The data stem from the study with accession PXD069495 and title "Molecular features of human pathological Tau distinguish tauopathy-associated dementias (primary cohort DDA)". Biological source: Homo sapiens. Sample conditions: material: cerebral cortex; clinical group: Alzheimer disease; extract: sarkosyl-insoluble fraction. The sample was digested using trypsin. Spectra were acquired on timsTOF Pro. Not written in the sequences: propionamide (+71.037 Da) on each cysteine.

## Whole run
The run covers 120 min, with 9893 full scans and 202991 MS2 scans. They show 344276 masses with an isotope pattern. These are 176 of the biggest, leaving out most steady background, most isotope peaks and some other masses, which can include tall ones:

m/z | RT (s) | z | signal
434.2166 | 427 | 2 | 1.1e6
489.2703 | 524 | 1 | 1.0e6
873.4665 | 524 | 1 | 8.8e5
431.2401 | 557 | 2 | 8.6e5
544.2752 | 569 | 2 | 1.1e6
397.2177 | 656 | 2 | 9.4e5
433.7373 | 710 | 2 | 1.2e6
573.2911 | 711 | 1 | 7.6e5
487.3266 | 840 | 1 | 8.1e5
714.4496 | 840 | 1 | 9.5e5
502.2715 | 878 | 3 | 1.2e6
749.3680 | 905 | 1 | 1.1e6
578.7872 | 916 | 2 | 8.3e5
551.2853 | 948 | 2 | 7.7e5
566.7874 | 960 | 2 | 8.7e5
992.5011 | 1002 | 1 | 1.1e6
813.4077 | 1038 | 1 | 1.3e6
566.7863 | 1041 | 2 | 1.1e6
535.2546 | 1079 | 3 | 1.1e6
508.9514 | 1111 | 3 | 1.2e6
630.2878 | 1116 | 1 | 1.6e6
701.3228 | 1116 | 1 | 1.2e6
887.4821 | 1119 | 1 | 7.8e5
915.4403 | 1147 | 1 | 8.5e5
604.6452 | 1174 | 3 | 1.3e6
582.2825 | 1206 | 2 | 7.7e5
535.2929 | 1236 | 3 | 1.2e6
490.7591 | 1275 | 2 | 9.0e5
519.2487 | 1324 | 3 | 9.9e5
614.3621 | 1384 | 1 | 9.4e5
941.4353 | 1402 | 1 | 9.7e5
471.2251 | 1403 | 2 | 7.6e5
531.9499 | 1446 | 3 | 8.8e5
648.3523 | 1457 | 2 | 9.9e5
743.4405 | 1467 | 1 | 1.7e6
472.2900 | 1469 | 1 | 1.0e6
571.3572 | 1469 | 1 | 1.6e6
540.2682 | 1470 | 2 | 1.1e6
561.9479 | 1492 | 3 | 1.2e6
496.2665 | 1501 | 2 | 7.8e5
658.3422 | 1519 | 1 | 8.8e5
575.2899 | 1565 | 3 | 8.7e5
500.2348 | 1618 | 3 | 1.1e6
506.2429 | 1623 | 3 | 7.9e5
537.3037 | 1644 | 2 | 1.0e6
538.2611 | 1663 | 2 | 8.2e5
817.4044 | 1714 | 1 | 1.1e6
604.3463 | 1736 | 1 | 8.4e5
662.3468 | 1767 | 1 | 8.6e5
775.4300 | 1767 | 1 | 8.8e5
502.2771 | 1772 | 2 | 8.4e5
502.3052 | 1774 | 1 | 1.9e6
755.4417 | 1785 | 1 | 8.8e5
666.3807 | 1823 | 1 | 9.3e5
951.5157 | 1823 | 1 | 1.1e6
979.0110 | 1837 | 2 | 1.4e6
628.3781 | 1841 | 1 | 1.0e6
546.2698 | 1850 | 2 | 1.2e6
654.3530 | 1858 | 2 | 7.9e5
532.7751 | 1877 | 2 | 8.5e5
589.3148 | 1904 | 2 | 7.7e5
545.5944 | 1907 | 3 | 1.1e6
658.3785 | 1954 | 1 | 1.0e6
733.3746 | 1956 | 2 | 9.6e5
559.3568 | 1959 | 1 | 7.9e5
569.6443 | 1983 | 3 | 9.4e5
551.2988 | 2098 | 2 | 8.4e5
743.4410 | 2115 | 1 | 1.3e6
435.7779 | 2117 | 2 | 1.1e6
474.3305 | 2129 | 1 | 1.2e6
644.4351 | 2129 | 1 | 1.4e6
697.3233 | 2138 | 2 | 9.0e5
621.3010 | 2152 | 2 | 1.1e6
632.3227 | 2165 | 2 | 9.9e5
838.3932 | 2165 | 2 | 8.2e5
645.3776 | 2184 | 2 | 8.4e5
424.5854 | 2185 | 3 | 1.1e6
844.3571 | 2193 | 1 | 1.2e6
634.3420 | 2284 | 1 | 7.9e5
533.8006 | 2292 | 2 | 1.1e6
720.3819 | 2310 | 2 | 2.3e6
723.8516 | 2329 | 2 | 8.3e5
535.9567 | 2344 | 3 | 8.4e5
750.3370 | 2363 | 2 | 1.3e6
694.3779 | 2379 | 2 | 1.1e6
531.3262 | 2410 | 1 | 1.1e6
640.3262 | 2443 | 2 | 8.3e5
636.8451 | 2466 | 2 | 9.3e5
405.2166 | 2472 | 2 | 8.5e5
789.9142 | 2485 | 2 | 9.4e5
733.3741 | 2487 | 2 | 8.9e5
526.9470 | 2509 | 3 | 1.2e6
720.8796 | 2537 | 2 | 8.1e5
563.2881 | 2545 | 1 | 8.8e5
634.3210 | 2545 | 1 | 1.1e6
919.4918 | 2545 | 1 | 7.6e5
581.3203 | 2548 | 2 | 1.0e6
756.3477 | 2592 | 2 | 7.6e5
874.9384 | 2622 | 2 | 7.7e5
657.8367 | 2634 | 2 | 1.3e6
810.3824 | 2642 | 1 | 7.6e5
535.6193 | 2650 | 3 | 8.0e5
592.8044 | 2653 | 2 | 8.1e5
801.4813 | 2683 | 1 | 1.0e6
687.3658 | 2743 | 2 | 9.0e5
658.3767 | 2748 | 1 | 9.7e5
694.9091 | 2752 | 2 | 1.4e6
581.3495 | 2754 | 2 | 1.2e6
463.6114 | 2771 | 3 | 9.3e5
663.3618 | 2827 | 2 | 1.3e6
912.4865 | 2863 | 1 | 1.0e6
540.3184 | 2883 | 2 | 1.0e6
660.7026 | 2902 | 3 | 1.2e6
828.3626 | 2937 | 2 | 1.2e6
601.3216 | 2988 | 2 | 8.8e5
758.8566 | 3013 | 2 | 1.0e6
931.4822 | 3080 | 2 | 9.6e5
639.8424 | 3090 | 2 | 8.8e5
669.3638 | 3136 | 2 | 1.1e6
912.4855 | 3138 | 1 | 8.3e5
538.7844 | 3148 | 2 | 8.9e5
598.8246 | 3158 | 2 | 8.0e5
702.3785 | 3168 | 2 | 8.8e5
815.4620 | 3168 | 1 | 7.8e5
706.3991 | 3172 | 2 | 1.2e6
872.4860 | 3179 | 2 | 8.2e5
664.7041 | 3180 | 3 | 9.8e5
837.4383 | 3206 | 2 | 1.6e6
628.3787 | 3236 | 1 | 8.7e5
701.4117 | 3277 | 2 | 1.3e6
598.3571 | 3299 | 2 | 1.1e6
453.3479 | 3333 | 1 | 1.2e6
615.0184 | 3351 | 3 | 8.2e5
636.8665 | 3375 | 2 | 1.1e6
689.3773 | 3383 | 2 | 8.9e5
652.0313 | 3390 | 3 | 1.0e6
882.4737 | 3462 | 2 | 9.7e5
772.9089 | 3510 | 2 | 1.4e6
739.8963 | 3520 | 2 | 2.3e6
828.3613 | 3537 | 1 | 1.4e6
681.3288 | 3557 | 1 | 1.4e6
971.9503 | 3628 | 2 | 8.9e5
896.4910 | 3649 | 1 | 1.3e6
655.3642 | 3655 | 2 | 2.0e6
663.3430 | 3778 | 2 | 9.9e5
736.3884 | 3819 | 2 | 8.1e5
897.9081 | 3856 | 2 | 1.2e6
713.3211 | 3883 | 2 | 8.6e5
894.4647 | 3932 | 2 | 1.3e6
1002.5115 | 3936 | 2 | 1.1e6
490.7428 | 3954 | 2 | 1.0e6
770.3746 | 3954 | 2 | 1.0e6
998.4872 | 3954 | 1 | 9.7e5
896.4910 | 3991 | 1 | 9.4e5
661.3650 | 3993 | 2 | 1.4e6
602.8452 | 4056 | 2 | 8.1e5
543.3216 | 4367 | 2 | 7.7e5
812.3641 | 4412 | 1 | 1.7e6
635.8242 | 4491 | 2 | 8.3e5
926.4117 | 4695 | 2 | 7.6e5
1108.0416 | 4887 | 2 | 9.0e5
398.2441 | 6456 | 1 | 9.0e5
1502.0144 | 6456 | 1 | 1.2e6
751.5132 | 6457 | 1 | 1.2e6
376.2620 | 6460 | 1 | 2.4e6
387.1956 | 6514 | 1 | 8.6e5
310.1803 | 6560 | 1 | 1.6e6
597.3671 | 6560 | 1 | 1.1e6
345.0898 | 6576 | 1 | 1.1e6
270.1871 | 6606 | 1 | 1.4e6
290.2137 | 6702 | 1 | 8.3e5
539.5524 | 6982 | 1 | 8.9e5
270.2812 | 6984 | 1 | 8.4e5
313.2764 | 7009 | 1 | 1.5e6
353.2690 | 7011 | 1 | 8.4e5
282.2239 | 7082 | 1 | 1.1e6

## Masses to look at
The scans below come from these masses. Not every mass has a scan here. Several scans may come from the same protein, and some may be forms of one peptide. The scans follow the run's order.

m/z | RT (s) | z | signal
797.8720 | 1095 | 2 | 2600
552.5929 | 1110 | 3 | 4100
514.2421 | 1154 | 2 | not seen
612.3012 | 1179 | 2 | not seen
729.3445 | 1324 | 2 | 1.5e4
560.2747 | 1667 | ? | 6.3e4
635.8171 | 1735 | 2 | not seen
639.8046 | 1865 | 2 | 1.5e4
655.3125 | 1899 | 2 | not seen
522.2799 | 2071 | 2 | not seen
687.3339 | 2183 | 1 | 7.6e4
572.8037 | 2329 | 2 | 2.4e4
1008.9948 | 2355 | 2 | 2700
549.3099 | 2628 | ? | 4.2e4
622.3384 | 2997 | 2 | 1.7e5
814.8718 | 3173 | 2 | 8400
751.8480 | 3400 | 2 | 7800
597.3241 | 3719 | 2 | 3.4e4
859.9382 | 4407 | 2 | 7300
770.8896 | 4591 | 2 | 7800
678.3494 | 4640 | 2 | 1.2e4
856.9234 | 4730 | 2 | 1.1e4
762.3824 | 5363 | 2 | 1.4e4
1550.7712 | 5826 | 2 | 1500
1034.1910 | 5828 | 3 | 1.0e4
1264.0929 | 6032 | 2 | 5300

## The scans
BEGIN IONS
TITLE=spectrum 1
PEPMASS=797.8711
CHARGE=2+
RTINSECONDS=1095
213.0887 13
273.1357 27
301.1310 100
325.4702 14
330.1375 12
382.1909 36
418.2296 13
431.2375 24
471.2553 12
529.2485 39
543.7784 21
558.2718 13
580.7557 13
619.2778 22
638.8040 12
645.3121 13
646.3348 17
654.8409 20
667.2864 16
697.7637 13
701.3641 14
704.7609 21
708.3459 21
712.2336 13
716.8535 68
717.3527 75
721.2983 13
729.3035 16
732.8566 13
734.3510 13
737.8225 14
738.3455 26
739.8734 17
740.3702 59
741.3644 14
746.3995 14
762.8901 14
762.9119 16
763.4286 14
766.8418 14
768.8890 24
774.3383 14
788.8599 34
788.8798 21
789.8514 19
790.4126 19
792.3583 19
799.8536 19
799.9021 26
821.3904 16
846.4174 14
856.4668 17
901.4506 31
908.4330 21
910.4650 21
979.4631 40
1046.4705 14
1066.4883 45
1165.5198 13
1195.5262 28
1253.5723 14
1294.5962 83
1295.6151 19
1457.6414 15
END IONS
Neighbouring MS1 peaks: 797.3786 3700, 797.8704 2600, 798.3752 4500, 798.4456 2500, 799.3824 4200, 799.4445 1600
Peak assignments: {"b2": 301.1310, "y12": 1294.5962, "y10": 1066.4883, "y9": 979.4631, "b4": 529.2485, "b3-H2O": 382.1909, "parent-H2O²⁺": 788.8599, "y11": 1195.5262, "a2": 273.1357, "y8": 908.4330, "y7": 821.3904, "y13": 1457.6414, "b7": 774.3383, "y6": 734.3510, "y12-H2O²⁺": 638.8040}
Best candidate: HYVESASSQSGCLR (confidence 0.99)

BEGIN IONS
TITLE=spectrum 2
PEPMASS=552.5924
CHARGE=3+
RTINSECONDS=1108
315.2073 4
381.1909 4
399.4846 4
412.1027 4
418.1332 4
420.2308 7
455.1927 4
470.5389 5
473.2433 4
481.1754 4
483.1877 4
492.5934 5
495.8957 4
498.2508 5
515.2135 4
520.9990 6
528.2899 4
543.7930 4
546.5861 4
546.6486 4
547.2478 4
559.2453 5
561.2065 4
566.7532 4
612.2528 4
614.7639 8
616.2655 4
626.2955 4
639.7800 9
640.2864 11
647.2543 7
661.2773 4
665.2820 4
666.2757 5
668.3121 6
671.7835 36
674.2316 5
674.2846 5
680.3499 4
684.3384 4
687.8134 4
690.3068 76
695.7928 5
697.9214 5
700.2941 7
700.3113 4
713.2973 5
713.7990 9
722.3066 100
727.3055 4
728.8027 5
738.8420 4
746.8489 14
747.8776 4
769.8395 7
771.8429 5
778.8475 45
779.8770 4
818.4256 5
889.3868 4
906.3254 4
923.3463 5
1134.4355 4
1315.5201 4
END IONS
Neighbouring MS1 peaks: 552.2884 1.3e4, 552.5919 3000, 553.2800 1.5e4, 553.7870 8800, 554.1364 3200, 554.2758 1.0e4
Peak assignments: {"y11²⁺": 722.3066, "y11-CH4SO²⁺": 690.3068, "y12²⁺": 778.8475, "y10²⁺": 671.7835, "y12-CH4SO²⁺": 746.8489, "y10-CH4SO²⁺ M+1": 640.2864, "y10-CH4SO²⁺": 639.7800, "y11-NH3²⁺": 713.7990, "y9²⁺": 614.7639, "y12-H2O²⁺": 769.8395, "y3": 420.2308, "y5": 668.3121, "y11-H2O²⁺": 713.2973, "b9-H2O²⁺": 559.2453, "parent-H2O³⁺": 546.5861, "CRDD internal": 561.2065}
Best candidate: VLTNCRDDM(ox)TCVK (confidence 0.99)

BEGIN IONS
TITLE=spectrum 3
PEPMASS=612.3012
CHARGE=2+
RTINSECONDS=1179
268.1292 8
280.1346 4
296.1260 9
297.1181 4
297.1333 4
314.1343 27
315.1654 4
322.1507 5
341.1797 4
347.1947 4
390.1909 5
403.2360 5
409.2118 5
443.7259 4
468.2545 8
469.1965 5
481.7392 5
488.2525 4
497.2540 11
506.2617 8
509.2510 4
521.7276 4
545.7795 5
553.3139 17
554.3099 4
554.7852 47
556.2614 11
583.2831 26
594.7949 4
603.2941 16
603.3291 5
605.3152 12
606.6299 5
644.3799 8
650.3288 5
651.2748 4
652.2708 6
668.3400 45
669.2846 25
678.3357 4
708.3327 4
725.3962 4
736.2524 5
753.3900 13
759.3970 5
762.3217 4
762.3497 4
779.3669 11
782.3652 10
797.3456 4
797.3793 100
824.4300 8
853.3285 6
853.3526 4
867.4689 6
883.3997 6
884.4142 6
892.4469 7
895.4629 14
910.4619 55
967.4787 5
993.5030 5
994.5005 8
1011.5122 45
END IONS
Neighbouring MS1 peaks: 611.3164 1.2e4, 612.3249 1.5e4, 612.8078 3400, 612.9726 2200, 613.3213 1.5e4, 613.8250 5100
Peak assignments: {"y6": 797.3793, "y7": 910.4619, "y9²⁺": 554.7852, "y8": 1011.5122, "y5": 668.3400, "b3": 314.1343, "y4": 553.3139, "parent-H2O²⁺": 603.2941, "y6-H2O": 779.3669, "b5": 556.2614, "y8-H2O²⁺": 497.2540, "b3-H2O": 296.1260, "y8²⁺": 506.2617, "y7-H2O": 892.4469, "y6-H2O²⁺": 390.1909, "y9-H2O²⁺": 545.7795, "y8-H2O": 993.5030, "y5-H2O": 650.3288, "b4-H2O": 409.2118}
Best candidate: DPTIEDSYRK (confidence 0.99)

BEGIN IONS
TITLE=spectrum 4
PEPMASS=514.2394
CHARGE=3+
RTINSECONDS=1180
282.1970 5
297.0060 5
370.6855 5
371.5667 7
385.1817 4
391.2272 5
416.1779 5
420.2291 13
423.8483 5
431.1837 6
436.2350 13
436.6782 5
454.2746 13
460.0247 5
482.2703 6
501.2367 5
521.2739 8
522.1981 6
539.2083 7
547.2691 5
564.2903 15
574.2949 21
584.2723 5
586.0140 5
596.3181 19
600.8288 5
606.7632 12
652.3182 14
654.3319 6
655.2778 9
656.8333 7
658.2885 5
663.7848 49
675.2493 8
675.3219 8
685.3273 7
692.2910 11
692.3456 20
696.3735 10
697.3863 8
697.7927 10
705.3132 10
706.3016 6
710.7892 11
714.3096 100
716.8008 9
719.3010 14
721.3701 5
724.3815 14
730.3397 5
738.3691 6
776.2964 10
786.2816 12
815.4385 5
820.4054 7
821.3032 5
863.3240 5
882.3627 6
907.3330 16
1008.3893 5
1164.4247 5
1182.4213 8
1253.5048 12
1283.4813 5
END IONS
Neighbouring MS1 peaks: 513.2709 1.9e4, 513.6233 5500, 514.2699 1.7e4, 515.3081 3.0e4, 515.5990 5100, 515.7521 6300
Peak assignments: {"y11²⁺": 714.3096, "y10²⁺": 663.7848, "y5": 652.3182, "y3": 420.2291, "y9²⁺": 606.7632, "y11-H2O²⁺": 705.3132, "b11²⁺": 697.7927, "y10-NH3²⁺": 655.2778, "y4": 521.2739, "y7": 882.3627, "b7-NH3²⁺": 436.6782}
Best candidate: LTNCRDDMTCVK (confidence 0.99)

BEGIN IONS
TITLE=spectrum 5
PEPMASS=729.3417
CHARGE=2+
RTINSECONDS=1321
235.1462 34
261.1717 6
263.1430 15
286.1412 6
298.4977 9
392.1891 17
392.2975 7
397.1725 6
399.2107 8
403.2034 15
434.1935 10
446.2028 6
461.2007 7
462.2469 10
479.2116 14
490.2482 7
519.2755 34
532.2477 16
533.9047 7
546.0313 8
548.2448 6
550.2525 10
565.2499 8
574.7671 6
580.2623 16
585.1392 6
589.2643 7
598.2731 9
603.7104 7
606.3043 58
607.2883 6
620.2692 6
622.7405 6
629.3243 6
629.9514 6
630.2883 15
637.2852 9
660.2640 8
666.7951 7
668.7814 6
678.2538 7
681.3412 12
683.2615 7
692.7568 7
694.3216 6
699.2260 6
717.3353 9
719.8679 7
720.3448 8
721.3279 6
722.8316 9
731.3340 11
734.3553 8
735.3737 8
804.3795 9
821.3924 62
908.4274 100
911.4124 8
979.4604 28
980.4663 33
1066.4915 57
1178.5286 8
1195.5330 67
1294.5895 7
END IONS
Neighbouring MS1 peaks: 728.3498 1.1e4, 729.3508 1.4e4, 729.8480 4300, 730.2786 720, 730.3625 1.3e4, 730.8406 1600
Compared with scan 1, this peptide measures about 137.06 Da lighter. Recurring here: scan 1's y6, y7, y8, y9, y10, y11 and y12. Moved by the same mass: scan 1's b4 to 392.1891 (b3 here), b7 to 637.2852 (b6 here).
Peak assignments: {"y8": 908.4274, "y11": 1195.5330, "y7": 821.3924, "y5": 606.3043, "y10": 1066.4915, "a2": 235.1462, "y4": 519.2755, "y9 M+1": 980.4663, "y9": 979.4604, "b3": 392.1891, "b5-H2O": 532.2477, "b2": 263.1430, "b4": 479.2116, "y3": 462.2469, "b5": 550.2525, "y6-NH3": 717.3353, "y11²⁺": 598.2731, "y7-NH3": 804.3795, "b6": 637.2852, "parent-H2O²⁺": 720.3448, "y6": 734.3553, "y11-NH3": 1178.5286, "b4-H2O": 461.2007, "y12": 1294.5895, "y11-H2O²⁺": 589.2643, "y8-NH3²⁺": 446.2028}
Best candidate: YVESASSQSGCLR (confidence 0.99)

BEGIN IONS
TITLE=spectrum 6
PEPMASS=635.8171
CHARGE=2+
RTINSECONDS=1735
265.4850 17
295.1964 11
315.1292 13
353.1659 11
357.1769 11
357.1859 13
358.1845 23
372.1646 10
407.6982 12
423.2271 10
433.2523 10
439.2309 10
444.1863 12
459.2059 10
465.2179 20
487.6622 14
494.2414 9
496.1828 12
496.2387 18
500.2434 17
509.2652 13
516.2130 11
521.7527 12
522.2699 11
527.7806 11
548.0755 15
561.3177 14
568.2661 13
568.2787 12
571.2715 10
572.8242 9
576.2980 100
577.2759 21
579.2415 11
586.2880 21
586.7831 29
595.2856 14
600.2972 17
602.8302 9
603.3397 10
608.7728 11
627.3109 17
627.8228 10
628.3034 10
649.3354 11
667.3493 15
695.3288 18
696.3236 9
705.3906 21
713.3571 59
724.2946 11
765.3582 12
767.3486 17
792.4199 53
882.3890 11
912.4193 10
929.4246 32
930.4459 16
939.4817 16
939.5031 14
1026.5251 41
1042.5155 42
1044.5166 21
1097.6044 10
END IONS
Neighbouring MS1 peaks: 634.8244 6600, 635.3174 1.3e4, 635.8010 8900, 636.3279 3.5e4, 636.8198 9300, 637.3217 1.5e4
Peak assignments: {"y5": 576.2980, "y6": 713.3571, "y9": 1042.5155, "y8": 929.4246, "y10-H2O²⁺": 577.2759, "y10²⁺": 586.2880, "y8²⁺": 465.2179, "b6": 695.3288, "parent-NH3²⁺": 627.3109, "y7²⁺": 407.6982, "y9²⁺": 521.7527, "y6²⁺": 357.1769, "ELDT internal": 459.2059, "y6-NH3": 696.3236}
Best candidate: VELDTHGCGLR (confidence 0.99)

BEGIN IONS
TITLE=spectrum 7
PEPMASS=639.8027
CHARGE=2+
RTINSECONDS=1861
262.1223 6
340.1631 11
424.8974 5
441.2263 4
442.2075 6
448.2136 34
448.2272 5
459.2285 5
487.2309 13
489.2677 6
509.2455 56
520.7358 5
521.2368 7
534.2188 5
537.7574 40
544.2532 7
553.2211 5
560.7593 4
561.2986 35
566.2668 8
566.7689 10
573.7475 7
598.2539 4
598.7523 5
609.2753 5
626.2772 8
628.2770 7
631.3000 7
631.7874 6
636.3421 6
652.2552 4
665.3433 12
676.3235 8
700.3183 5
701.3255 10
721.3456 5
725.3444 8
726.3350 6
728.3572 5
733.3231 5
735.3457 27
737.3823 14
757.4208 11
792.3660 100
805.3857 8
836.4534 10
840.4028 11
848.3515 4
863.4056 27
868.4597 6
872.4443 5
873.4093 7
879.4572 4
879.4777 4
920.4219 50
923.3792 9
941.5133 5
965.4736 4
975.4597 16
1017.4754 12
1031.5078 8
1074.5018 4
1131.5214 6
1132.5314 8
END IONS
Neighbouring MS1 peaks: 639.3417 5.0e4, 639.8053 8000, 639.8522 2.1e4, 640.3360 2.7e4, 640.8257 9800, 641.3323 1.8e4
Peak assignments: {"y7": 792.3660, "y6": 735.3457, "y8": 863.4056, "b4": 487.2309, "b5": 544.2532}
Best candidate: CLQAGM(ox)NLGER (confidence 0.90)

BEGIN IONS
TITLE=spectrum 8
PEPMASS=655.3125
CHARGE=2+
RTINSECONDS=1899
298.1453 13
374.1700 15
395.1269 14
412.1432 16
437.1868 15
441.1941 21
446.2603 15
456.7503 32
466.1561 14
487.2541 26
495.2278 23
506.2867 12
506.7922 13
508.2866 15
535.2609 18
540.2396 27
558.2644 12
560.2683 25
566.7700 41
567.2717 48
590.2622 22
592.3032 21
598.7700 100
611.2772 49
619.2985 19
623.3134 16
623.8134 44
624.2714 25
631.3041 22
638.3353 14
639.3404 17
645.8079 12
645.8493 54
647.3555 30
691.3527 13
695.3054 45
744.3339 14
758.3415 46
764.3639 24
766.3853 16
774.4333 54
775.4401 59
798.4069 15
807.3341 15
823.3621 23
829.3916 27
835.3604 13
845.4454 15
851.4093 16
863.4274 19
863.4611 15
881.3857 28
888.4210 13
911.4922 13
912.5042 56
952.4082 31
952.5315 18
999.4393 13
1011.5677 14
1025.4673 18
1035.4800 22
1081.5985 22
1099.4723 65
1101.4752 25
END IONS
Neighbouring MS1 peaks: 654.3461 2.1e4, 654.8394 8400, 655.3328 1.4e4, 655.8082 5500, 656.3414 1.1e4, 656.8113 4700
Peak assignments: {"y10²⁺": 598.7700, "y9": 1099.4723, "y10-CH4SO²⁺ M+1": 567.2717, "y6": 695.3054, "y10-CH4SO²⁺": 566.7700, "y8": 952.4082, "b4": 487.2541, "y5": 624.2714, "y5-CH4SO": 560.2683, "y7": 823.3621, "y4": 495.2278, "y6-CH4SO": 631.3041, "y9-CH4SO": 1035.4800, "y10-NH3²⁺": 590.2622, "parent-CH4SO²⁺": 623.3134, "PFE internal": 374.1700, "b9-NH3": 999.4393}
Best candidate: LPFEQAESNM(ox)K (confidence 0.99)

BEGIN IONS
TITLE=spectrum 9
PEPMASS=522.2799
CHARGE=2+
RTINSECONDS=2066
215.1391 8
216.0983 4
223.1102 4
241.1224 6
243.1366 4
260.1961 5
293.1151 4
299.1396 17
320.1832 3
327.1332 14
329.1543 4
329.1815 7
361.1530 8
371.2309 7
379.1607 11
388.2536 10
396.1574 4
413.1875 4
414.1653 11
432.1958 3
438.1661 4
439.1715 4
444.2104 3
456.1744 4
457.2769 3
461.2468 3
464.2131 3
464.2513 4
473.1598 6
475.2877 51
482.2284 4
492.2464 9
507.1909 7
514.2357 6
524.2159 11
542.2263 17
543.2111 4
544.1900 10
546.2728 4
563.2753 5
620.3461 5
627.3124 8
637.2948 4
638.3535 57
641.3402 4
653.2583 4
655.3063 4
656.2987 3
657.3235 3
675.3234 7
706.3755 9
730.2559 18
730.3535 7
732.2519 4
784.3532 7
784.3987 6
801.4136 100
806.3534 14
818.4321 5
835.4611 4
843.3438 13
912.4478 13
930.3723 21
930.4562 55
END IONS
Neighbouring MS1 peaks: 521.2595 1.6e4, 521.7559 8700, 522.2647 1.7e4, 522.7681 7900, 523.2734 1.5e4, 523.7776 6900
Peak assignments: {"y6": 801.4136, "y5": 638.3535, "y7": 930.4562, "y4": 475.2877, "YYSQ internal": 542.2263, "YY-CO internal": 299.1396, "YY internal": 327.1332, "y7-H2O": 912.4478, "YYS internal": 414.1653, "YSQ internal": 379.1607, "y3": 388.2536, "YSQL internal": 492.2464, "YSQ-H2O internal": 361.1530, "a2": 215.1391, "y3-NH3": 371.2309, "SQL internal": 329.1815, "b6": 784.3532, "y6-NH3": 784.3987, "y2": 260.1961, "y5-H2O": 620.3461, "SQ internal": 216.0983, "b2": 243.1366, "YYS-H2O internal": 396.1574, "EY internal": 293.1151, "EYY internal": 456.1744, "EYYS internal": 543.2111, "EYY-H2O internal": 438.1661, "b5": 656.2987, "y4-H2O": 457.2769}
Best candidate: IEYYSQLK (confidence 0.99)

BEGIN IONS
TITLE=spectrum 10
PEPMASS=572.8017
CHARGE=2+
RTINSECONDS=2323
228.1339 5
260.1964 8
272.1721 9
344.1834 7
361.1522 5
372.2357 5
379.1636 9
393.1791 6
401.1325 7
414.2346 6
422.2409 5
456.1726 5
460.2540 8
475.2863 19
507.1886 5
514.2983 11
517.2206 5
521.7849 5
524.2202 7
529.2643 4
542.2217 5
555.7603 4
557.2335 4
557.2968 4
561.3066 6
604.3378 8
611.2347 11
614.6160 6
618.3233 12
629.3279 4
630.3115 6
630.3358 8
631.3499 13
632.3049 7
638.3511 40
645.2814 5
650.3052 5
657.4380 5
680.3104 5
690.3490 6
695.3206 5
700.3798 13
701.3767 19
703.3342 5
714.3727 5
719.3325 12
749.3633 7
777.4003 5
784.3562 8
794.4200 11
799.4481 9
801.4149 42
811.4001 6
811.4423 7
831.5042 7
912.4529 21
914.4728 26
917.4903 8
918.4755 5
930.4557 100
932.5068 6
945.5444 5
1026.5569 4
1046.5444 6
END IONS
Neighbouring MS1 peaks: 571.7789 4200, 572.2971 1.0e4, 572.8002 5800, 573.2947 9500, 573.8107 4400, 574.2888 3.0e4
Relative to scan 9, this peptide measures about 101.04 Da heavier. Recurring here: that scan's y2, y4, y5, y6 and y7. Moved by the same mass: scan 9's b2 to 344.1834 (b3 here).
Peak assignments: {"y7": 930.4557, "y6": 801.4149, "y5": 638.3511, "y7-H2O": 912.4529, "y4": 475.2863, "YSQ internal": 379.1636, "y2": 260.1964, "b3": 344.1834, "YSQ-H2O internal": 361.1522, "YYSQ internal": 542.2217}
Best candidate: TIEYYSQLK (confidence 0.99)

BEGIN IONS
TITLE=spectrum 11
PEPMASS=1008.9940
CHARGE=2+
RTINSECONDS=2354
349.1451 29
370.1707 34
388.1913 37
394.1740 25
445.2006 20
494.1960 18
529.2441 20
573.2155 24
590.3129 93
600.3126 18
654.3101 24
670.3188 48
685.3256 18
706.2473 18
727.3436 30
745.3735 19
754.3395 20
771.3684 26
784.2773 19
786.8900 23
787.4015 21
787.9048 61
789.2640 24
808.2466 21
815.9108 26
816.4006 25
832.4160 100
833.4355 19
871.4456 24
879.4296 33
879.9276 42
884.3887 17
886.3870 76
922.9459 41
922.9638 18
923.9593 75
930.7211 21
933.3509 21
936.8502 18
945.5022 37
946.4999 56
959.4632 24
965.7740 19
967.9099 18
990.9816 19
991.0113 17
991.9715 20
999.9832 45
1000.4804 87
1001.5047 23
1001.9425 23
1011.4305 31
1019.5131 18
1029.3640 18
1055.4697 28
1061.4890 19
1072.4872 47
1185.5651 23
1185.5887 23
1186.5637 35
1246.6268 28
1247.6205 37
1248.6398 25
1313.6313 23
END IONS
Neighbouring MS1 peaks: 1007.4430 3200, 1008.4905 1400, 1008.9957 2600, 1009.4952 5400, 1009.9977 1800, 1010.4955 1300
Peak assignments: {"y7": 832.4160, "y5": 590.3129, "parent-NH3²⁺": 1000.4804, "b9": 886.3870, "b7": 670.3188, "b11": 1072.4872, "parent-H2O²⁺": 999.9832, "y16²⁺ M+1": 879.9276, "y17²⁺": 922.9459, "y8": 945.5022, "y11 M+1": 1247.6205, "b4-H2O": 370.1707, "y16²⁺": 879.4296, "b11-NH3": 1055.4697, "y11": 1246.6268, "b8": 771.3684, "b13": 1313.6313, "b12": 1185.5651, "y14²⁺": 786.8900, "b5": 445.2006, "b8-NH3": 754.3395}
Best candidate: TASQGPQTDSVIQNSENIK (confidence 0.99)

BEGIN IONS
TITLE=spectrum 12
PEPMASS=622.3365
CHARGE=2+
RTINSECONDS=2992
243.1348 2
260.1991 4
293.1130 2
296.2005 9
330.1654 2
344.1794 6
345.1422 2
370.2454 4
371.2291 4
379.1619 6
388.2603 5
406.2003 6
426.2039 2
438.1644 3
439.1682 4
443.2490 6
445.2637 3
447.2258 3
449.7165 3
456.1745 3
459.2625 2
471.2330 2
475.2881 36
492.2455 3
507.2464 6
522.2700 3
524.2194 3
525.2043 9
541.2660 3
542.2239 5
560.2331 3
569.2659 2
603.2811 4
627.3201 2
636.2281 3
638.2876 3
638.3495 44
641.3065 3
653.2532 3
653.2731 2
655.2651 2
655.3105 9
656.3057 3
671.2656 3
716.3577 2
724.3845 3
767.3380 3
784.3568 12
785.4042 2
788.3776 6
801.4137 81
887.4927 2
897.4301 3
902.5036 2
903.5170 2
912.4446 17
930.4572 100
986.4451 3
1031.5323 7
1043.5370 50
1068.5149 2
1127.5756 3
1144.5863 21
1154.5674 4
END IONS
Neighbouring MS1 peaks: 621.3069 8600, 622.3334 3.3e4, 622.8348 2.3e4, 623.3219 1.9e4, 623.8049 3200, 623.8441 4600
Relative to scan 10, this peptide measures about 99.07 Da heavier. Recurring here: that scan's y2, y4, y5, y6 and y7. Shifted by that mass: that scan's b3 to 443.2490 (b4 here).
Peak assignments: {"y7": 930.4572, "y6": 801.4137, "y8": 1043.5370, "y5": 638.3495, "y4": 475.2881, "y9": 1144.5863, "y7-H2O": 912.4446, "b3-H2O": 296.2005, "TIE internal": 344.1794, "YSQ internal": 379.1619, "TIEY internal": 507.2464, "b4": 443.2490, "YYSQ internal": 542.2239, "y3": 388.2603, "y3-NH3": 371.2291, "y2": 260.1991, "y3-H2O": 370.2454, "YSQL internal": 492.2455, "y8²⁺": 522.2700, "EYY internal": 456.1745, "y9-NH3": 1127.5756, "EYY-H2O internal": 438.1644, "IE internal": 243.1348, "EY internal": 293.1130}
Best candidate: VTIEYYSQLK (confidence 0.99)

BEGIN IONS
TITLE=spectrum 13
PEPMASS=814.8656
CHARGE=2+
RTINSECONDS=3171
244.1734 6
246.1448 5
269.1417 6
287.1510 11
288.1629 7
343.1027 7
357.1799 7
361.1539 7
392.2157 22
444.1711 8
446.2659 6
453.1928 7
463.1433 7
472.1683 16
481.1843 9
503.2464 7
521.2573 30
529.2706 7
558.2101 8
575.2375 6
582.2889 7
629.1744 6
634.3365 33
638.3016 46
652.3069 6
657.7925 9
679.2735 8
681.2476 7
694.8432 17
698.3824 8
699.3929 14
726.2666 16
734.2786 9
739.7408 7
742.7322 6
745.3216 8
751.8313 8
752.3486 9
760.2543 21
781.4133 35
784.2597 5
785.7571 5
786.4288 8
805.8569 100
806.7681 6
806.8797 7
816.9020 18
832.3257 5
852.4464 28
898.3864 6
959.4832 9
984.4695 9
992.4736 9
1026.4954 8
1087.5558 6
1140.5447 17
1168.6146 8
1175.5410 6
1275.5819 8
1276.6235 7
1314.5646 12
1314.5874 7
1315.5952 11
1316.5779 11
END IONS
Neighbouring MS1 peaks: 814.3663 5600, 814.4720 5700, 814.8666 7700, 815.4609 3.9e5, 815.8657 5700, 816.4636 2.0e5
Peak assignments: {"parent-H2O²⁺": 805.8569, "y7": 781.4133, "y6": 634.3365, "y5": 521.2573, "y8": 852.4464, "y4": 392.2157, "b5-NH3": 760.2543, "y10": 1140.5447, "b3-NH3": 472.1683, "a2": 287.1510, "y11 M+1": 1315.5952, "y11²⁺": 657.7925, "y9": 1026.4954, "CNC internal": 463.1433, "y11": 1314.5874, "y5-H2O": 503.2464}
Best candidate: QWCNCAFLESSAK (confidence 0.99)

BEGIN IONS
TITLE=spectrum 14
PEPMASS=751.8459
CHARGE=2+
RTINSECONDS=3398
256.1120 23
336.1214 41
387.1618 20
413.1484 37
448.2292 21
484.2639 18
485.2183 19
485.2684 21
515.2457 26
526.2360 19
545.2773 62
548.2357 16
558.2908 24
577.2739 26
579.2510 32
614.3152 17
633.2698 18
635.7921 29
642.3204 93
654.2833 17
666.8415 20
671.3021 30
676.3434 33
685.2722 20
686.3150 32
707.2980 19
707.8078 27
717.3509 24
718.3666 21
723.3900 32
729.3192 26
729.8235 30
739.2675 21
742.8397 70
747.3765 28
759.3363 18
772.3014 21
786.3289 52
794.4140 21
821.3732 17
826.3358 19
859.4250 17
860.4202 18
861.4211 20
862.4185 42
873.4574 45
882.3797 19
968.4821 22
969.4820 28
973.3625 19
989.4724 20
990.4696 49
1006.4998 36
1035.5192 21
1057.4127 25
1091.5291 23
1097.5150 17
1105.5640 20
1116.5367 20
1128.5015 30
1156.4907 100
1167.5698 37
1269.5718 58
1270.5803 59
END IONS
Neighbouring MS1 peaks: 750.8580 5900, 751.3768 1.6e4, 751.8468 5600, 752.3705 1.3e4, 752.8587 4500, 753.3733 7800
Peak assignments: {"b9": 1156.4907, "parent-H2O²⁺": 742.8397, "b10 M+1": 1270.5803, "b10": 1269.5718, "b6": 786.3289, "y7": 873.4574, "b3": 336.1214, "y9": 1167.5698, "a9": 1128.5015, "b8": 1057.4127, "y6": 717.3509}
Best candidate: DGYYMRPCVLTN (confidence 0.99)

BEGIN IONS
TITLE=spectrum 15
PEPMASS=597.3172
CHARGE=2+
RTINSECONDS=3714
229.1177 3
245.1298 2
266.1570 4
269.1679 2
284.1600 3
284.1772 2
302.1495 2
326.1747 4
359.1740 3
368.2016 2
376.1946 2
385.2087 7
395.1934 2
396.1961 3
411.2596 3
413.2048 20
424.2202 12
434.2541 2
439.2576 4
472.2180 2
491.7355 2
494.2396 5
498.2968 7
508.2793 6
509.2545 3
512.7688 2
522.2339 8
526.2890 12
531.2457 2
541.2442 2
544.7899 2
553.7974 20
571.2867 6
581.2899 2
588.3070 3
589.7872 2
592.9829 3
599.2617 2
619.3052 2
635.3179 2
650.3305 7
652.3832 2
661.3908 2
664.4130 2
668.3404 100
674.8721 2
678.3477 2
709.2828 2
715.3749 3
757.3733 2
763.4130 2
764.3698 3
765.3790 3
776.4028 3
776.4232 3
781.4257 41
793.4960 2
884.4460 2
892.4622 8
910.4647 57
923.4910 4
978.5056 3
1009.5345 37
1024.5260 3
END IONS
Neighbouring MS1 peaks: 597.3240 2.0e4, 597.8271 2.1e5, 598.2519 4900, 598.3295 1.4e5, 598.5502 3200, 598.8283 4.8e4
Peak assignments: {"y6": 668.3404, "y8": 910.4647, "y7": 781.4257, "y9": 1009.5345, "b4": 413.2048, "y10²⁺": 553.7974, "b5": 526.2890, "y4": 424.2202, "PFGGY internal": 522.2339, "y8-H2O": 892.4622, "a4": 385.2087, "y5": 571.2867, "b5-H2O": 508.2793, "PVEL internal": 439.2576, "b3": 284.1600, "PFGG internal": 359.1740, "parent-H2O²⁺": 588.3070, "VE internal": 229.1177, "b4-H2O": 395.1934, "b9": 884.4460, "PF internal": 245.1298, "PFG internal": 302.1495, "y10-H2O²⁺": 544.7899}
Best candidate: SPVELPFGGYK (confidence 0.99)

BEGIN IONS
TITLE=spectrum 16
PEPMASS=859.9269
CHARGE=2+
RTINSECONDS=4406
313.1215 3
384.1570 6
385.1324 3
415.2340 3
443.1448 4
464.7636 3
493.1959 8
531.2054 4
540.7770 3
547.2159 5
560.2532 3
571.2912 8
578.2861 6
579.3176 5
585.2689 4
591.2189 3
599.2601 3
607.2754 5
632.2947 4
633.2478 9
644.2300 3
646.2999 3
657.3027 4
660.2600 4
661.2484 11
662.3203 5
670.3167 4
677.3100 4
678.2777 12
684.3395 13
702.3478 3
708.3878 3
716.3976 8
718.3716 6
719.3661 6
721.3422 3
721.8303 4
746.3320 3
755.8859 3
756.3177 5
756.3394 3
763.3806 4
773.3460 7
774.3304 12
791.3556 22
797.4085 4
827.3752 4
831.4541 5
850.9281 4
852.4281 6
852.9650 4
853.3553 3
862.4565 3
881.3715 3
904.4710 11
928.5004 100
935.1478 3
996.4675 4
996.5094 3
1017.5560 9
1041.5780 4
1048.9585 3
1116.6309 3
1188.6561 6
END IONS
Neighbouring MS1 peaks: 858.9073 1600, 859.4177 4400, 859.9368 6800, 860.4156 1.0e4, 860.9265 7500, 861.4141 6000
Peak assignments: {"y8": 928.5004, "b7": 791.3556, "b7-NH3": 774.3304, "b6": 678.2777, "b6-NH3": 661.2484, "y5": 571.2912, "SEEF internal": 493.1959, "b7-H2O": 773.3460, "y10": 1188.6561, "y6": 718.3716, "b4-H2O": 384.1570, "y7": 831.4541, "y9": 1041.5780, "b5": 531.2054, "parent-H2O²⁺": 850.9281, "b6-H2O": 660.2600, "b4-NH3": 385.1324}
Best candidate: ANSEEFIPIFANNPR (confidence 0.90)
Further peaks fit a co-eluting peptide: ESAPFAVIGSNTVVEAK/2 at m/z 859.95, with b7 702.3478, y9 904.4710, y10 1017.5560, y11 1116.6309

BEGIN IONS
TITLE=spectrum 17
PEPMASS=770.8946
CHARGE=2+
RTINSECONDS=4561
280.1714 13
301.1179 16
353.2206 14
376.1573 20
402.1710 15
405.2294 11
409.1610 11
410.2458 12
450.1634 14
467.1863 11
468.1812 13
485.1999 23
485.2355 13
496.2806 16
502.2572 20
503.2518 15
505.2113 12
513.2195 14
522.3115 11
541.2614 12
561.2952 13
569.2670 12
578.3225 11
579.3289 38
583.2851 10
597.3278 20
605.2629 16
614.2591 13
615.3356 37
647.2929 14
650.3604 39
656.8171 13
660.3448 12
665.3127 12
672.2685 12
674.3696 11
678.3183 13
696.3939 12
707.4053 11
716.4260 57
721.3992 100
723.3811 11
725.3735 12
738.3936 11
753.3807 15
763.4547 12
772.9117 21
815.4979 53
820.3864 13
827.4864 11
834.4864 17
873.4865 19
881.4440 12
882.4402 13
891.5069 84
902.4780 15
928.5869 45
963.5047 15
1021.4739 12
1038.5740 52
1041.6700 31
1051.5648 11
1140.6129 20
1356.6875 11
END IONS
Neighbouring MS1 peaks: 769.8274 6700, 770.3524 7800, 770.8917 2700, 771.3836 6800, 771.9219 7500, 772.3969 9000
Peak assignments: {"y7": 721.3992, "y9": 891.5069, "y10": 1038.5740, "y6": 650.3604, "y5": 579.3289, "b5-H2O": 485.1999, "y9-H2O": 873.4865, "y8": 834.4864, "b3": 301.1179, "b8": 820.3864, "y3-H2O": 405.2294, "y4": 522.3115}
Best candidate: ANDTTFGLAAGVFTR (confidence 0.99)

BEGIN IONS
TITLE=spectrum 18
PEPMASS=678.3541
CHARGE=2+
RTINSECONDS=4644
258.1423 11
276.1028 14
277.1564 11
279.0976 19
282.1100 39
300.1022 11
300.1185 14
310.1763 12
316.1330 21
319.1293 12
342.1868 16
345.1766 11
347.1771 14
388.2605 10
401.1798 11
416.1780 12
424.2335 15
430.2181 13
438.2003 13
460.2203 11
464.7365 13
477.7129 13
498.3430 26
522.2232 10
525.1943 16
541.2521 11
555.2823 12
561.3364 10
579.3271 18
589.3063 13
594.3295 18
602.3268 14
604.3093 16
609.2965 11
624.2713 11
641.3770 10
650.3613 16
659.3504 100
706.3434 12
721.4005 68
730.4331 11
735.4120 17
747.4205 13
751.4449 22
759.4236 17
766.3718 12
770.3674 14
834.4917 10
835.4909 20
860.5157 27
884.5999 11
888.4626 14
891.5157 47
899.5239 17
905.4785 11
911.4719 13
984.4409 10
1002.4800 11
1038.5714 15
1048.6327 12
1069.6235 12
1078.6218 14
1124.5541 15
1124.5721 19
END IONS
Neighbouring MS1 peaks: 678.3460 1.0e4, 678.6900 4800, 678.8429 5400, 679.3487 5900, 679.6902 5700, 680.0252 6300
Compared with scan 17, this peptide measures about 185.08 Da lighter. Recurring here: scan 17's y5, y6, y7, y8, y9 and y10.
Peak assignments: {"y7": 721.4005, "y9": 891.5157, "y5": 579.3271, "y6": 650.3613, "y10": 1038.5714, "b3-H2O": 300.1185, "b7": 706.3434, "b5": 522.2232, "y8": 834.4917}
Best candidate: DTTFGLAAGVFTR (confidence 0.99)

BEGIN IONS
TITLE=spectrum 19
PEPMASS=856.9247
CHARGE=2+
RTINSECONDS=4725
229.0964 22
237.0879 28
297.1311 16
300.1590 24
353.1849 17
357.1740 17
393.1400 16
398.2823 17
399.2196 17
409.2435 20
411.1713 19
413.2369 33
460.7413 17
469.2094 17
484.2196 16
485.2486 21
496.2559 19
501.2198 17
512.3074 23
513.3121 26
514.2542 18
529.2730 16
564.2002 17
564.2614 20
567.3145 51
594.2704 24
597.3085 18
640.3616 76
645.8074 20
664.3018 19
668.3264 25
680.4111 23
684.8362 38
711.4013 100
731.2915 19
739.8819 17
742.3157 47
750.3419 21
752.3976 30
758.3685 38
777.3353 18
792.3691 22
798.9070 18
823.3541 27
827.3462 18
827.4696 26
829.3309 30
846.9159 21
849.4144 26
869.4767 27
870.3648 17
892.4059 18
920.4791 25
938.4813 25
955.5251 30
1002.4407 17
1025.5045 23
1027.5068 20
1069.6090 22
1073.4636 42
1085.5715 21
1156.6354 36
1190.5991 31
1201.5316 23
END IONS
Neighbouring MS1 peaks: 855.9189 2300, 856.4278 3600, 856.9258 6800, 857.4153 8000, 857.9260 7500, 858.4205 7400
Peak assignments: {"b7": 711.4013, "b6": 640.3616, "y9": 1073.4636, "VAEL internal": 413.2369, "b11": 1190.5991, "b9": 869.4767, "b5": 512.3074, "b10-H2O": 1025.5045, "y10": 1201.5316, "y6-NH3": 827.3462, "b4": 399.2196, "y8": 1002.4407, "y3-NH3": 393.1400}
Best candidate: VVAELQAGTCFINNY (confidence 0.75); else other (confidence 0.25)

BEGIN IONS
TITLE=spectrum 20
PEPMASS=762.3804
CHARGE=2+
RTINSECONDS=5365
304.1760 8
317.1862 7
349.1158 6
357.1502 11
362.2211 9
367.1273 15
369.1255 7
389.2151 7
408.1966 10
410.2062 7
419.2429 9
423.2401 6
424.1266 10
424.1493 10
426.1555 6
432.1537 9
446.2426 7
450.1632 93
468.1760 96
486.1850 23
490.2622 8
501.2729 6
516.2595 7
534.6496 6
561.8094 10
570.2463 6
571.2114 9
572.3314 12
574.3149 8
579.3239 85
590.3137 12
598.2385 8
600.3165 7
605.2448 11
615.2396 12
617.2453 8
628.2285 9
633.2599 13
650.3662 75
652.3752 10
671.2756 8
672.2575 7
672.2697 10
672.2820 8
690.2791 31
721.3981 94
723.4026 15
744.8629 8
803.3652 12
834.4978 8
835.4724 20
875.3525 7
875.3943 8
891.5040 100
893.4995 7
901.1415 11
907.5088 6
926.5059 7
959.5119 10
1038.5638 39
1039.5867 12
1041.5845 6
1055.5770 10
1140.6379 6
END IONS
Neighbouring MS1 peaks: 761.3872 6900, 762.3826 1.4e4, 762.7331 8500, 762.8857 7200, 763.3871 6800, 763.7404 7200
Against scan 17, the neutral mass is about 17.03 Da lighter. Recurring here: scan 17's y5, y6, y7, y8, y9 and y10. Shifted by that mass: that scan's b8 to 803.3652.
Peak assignments: {"y9": 891.5040, "b5-H2O": 468.1760, "y7": 721.3981, "y5": 579.3239, "y6": 650.3662, "y10": 1038.5638, "b7": 690.2791, "b5": 486.1850, "b4-H2O": 367.1273, "b6": 633.2599, "b6-H2O": 615.2396, "b8": 803.3652, "y11-NH3²⁺": 561.8094, "y8": 834.4978, "b7-H2O": 672.2575, "y3": 423.2401}
Best candidate: AN(-nh3)DTTFGLAAGVFTR (confidence 0.70); else other (confidence 0.30)

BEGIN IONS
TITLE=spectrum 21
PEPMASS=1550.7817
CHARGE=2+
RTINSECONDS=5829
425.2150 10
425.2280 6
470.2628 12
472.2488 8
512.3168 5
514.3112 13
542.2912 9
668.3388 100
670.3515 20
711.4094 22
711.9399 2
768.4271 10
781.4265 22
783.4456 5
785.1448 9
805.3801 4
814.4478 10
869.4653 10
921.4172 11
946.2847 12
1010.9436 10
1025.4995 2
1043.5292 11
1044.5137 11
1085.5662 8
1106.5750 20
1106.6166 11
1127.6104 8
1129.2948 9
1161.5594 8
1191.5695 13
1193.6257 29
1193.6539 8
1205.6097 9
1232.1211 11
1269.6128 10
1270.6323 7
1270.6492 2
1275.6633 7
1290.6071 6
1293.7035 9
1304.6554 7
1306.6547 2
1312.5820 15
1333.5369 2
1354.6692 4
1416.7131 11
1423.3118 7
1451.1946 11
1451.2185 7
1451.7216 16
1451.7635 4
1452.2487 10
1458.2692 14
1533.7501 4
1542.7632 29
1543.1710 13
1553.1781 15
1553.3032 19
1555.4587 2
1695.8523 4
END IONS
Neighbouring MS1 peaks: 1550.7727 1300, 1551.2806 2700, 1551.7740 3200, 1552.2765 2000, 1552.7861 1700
Peak assignments: {"y6": 668.3388, "y11": 1193.6257, "y7": 781.4265, "b7": 711.4094, "y10": 1106.5750, "y26²⁺": 1451.7216, "b10": 1043.5292, "b8": 768.4271, "b9": 869.4653, "y12-NH3": 1275.6633, "b5": 512.3168, "b10-H2O": 1025.4995}
Best candidate: VVAELQAGTCFINNYNVSPVELPFGGYK (confidence 0.90)

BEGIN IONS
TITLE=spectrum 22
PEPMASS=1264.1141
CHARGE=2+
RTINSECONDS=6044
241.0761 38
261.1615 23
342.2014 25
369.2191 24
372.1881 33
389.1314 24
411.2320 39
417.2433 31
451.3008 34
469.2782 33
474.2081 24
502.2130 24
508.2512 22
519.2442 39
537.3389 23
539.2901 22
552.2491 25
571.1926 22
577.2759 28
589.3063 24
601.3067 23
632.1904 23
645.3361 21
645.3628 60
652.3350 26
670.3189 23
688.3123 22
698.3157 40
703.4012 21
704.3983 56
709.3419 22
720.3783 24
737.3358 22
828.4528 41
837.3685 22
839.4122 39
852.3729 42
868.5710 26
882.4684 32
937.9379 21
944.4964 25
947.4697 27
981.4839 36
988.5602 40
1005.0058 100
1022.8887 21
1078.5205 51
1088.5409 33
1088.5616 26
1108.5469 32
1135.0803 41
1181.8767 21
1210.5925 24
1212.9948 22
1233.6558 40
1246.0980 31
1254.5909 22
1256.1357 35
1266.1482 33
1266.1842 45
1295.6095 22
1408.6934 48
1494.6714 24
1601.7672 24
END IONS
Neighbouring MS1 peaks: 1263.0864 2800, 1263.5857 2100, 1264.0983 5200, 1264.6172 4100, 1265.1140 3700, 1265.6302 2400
Peak assignments: {"y18²⁺": 1005.0058, "y5": 645.3628, "y19²⁺": 1078.5205, "y12": 1408.6934, "y20²⁺": 1135.0803, "b4": 519.2442, "y3": 417.2433, "y11": 1295.6095}
Best candidate: EEIFGPVM(ox)SILSFDTEAEVLER (confidence 0.90)

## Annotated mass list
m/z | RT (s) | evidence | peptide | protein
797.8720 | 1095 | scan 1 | HYVESASSQSGCLR | NECAB1
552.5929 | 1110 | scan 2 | VLTNCRDDM(ox)TCVK | ALDH9A1
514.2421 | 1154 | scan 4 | LTNCRDDMTCVK | ALDH9A1
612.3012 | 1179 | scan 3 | DPTIEDSYRK | RAP1A (or a close relative)
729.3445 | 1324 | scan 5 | YVESASSQSGCLR | NECAB1
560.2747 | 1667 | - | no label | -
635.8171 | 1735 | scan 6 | VELDTHGCGLR | VPS11
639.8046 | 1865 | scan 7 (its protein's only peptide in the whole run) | CLQAGM(ox)NLGER | NR3C2 (rests on one peptide)
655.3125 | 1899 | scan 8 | LPFEQAESNM(ox)K | VPS11
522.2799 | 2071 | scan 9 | IEYYSQLK | ALDH9A1
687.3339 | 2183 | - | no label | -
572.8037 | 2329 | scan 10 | TIEYYSQLK | ALDH9A1
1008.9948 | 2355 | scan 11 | TASQGPQTDSVIQNSENIK | ARHGEF12
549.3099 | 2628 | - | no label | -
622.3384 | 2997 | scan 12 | VTIEYYSQLK | ALDH9A1
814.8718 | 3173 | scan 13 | QWCNCAFLESSAK | RAP1A
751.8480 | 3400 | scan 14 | DGYYMRPCVLTN | ALDH9A1
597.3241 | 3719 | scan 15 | SPVELPFGGYK | ALDH9A1
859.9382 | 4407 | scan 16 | ANSEEFIPIFANNPR | VPS11
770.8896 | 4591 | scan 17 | ANDTTFGLAAGVFTR | ALDH9A1
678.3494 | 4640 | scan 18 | DTTFGLAAGVFTR | ALDH9A1
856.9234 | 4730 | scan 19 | VVAELQAGTCFINNY (uncertain) | ALDH9A1, if the peptide is right
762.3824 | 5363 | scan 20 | AN(-nh3)DTTFGLAAGVFTR (uncertain) | ALDH9A1, if the peptide is right
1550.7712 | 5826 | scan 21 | VVAELQAGTCFINNYNVSPVELPFGGYK | ALDH9A1
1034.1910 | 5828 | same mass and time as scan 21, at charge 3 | VVAELQAGTCFINNYNVSPVELPFGGYK | ALDH9A1
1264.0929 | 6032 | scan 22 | EEIFGPVM(ox)SILSFDTEAEVLER | ALDH9A1

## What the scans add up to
- Scans 1 and 5: 2 peptides of N-terminal EF-hand calcium-binding protein 1 (NECAB1, Q8N987). These scans cover residues 274-287 of its 351 residues.
- Scans 2, 4, 9, 10, 12, 14, 15, 17, 18, 21 and 22: 11 peptides of 4-trimethylaminobutyraldehyde dehydrogenase (ALDH9A1, P49189). These scans cover residues 369-426, 434-461 and 472-481 of its 494 residues. Scans 19 and 20 may belong here too.
- Scans 3 and 13: 2 peptides of Ras-related protein Rap-1A (RAP1A, P62834). These scans cover residues 33-42 and 137-149 of its 184 residues. 1 of the peptides could also come from a close relative.
- Scans 6, 8 and 16: 3 peptides of Vacuolar protein sorting-associated protein 11 homolog (VPS11, Q9H270). These scans cover residues 224-234, 536-546 and 588-602 of its 941 residues.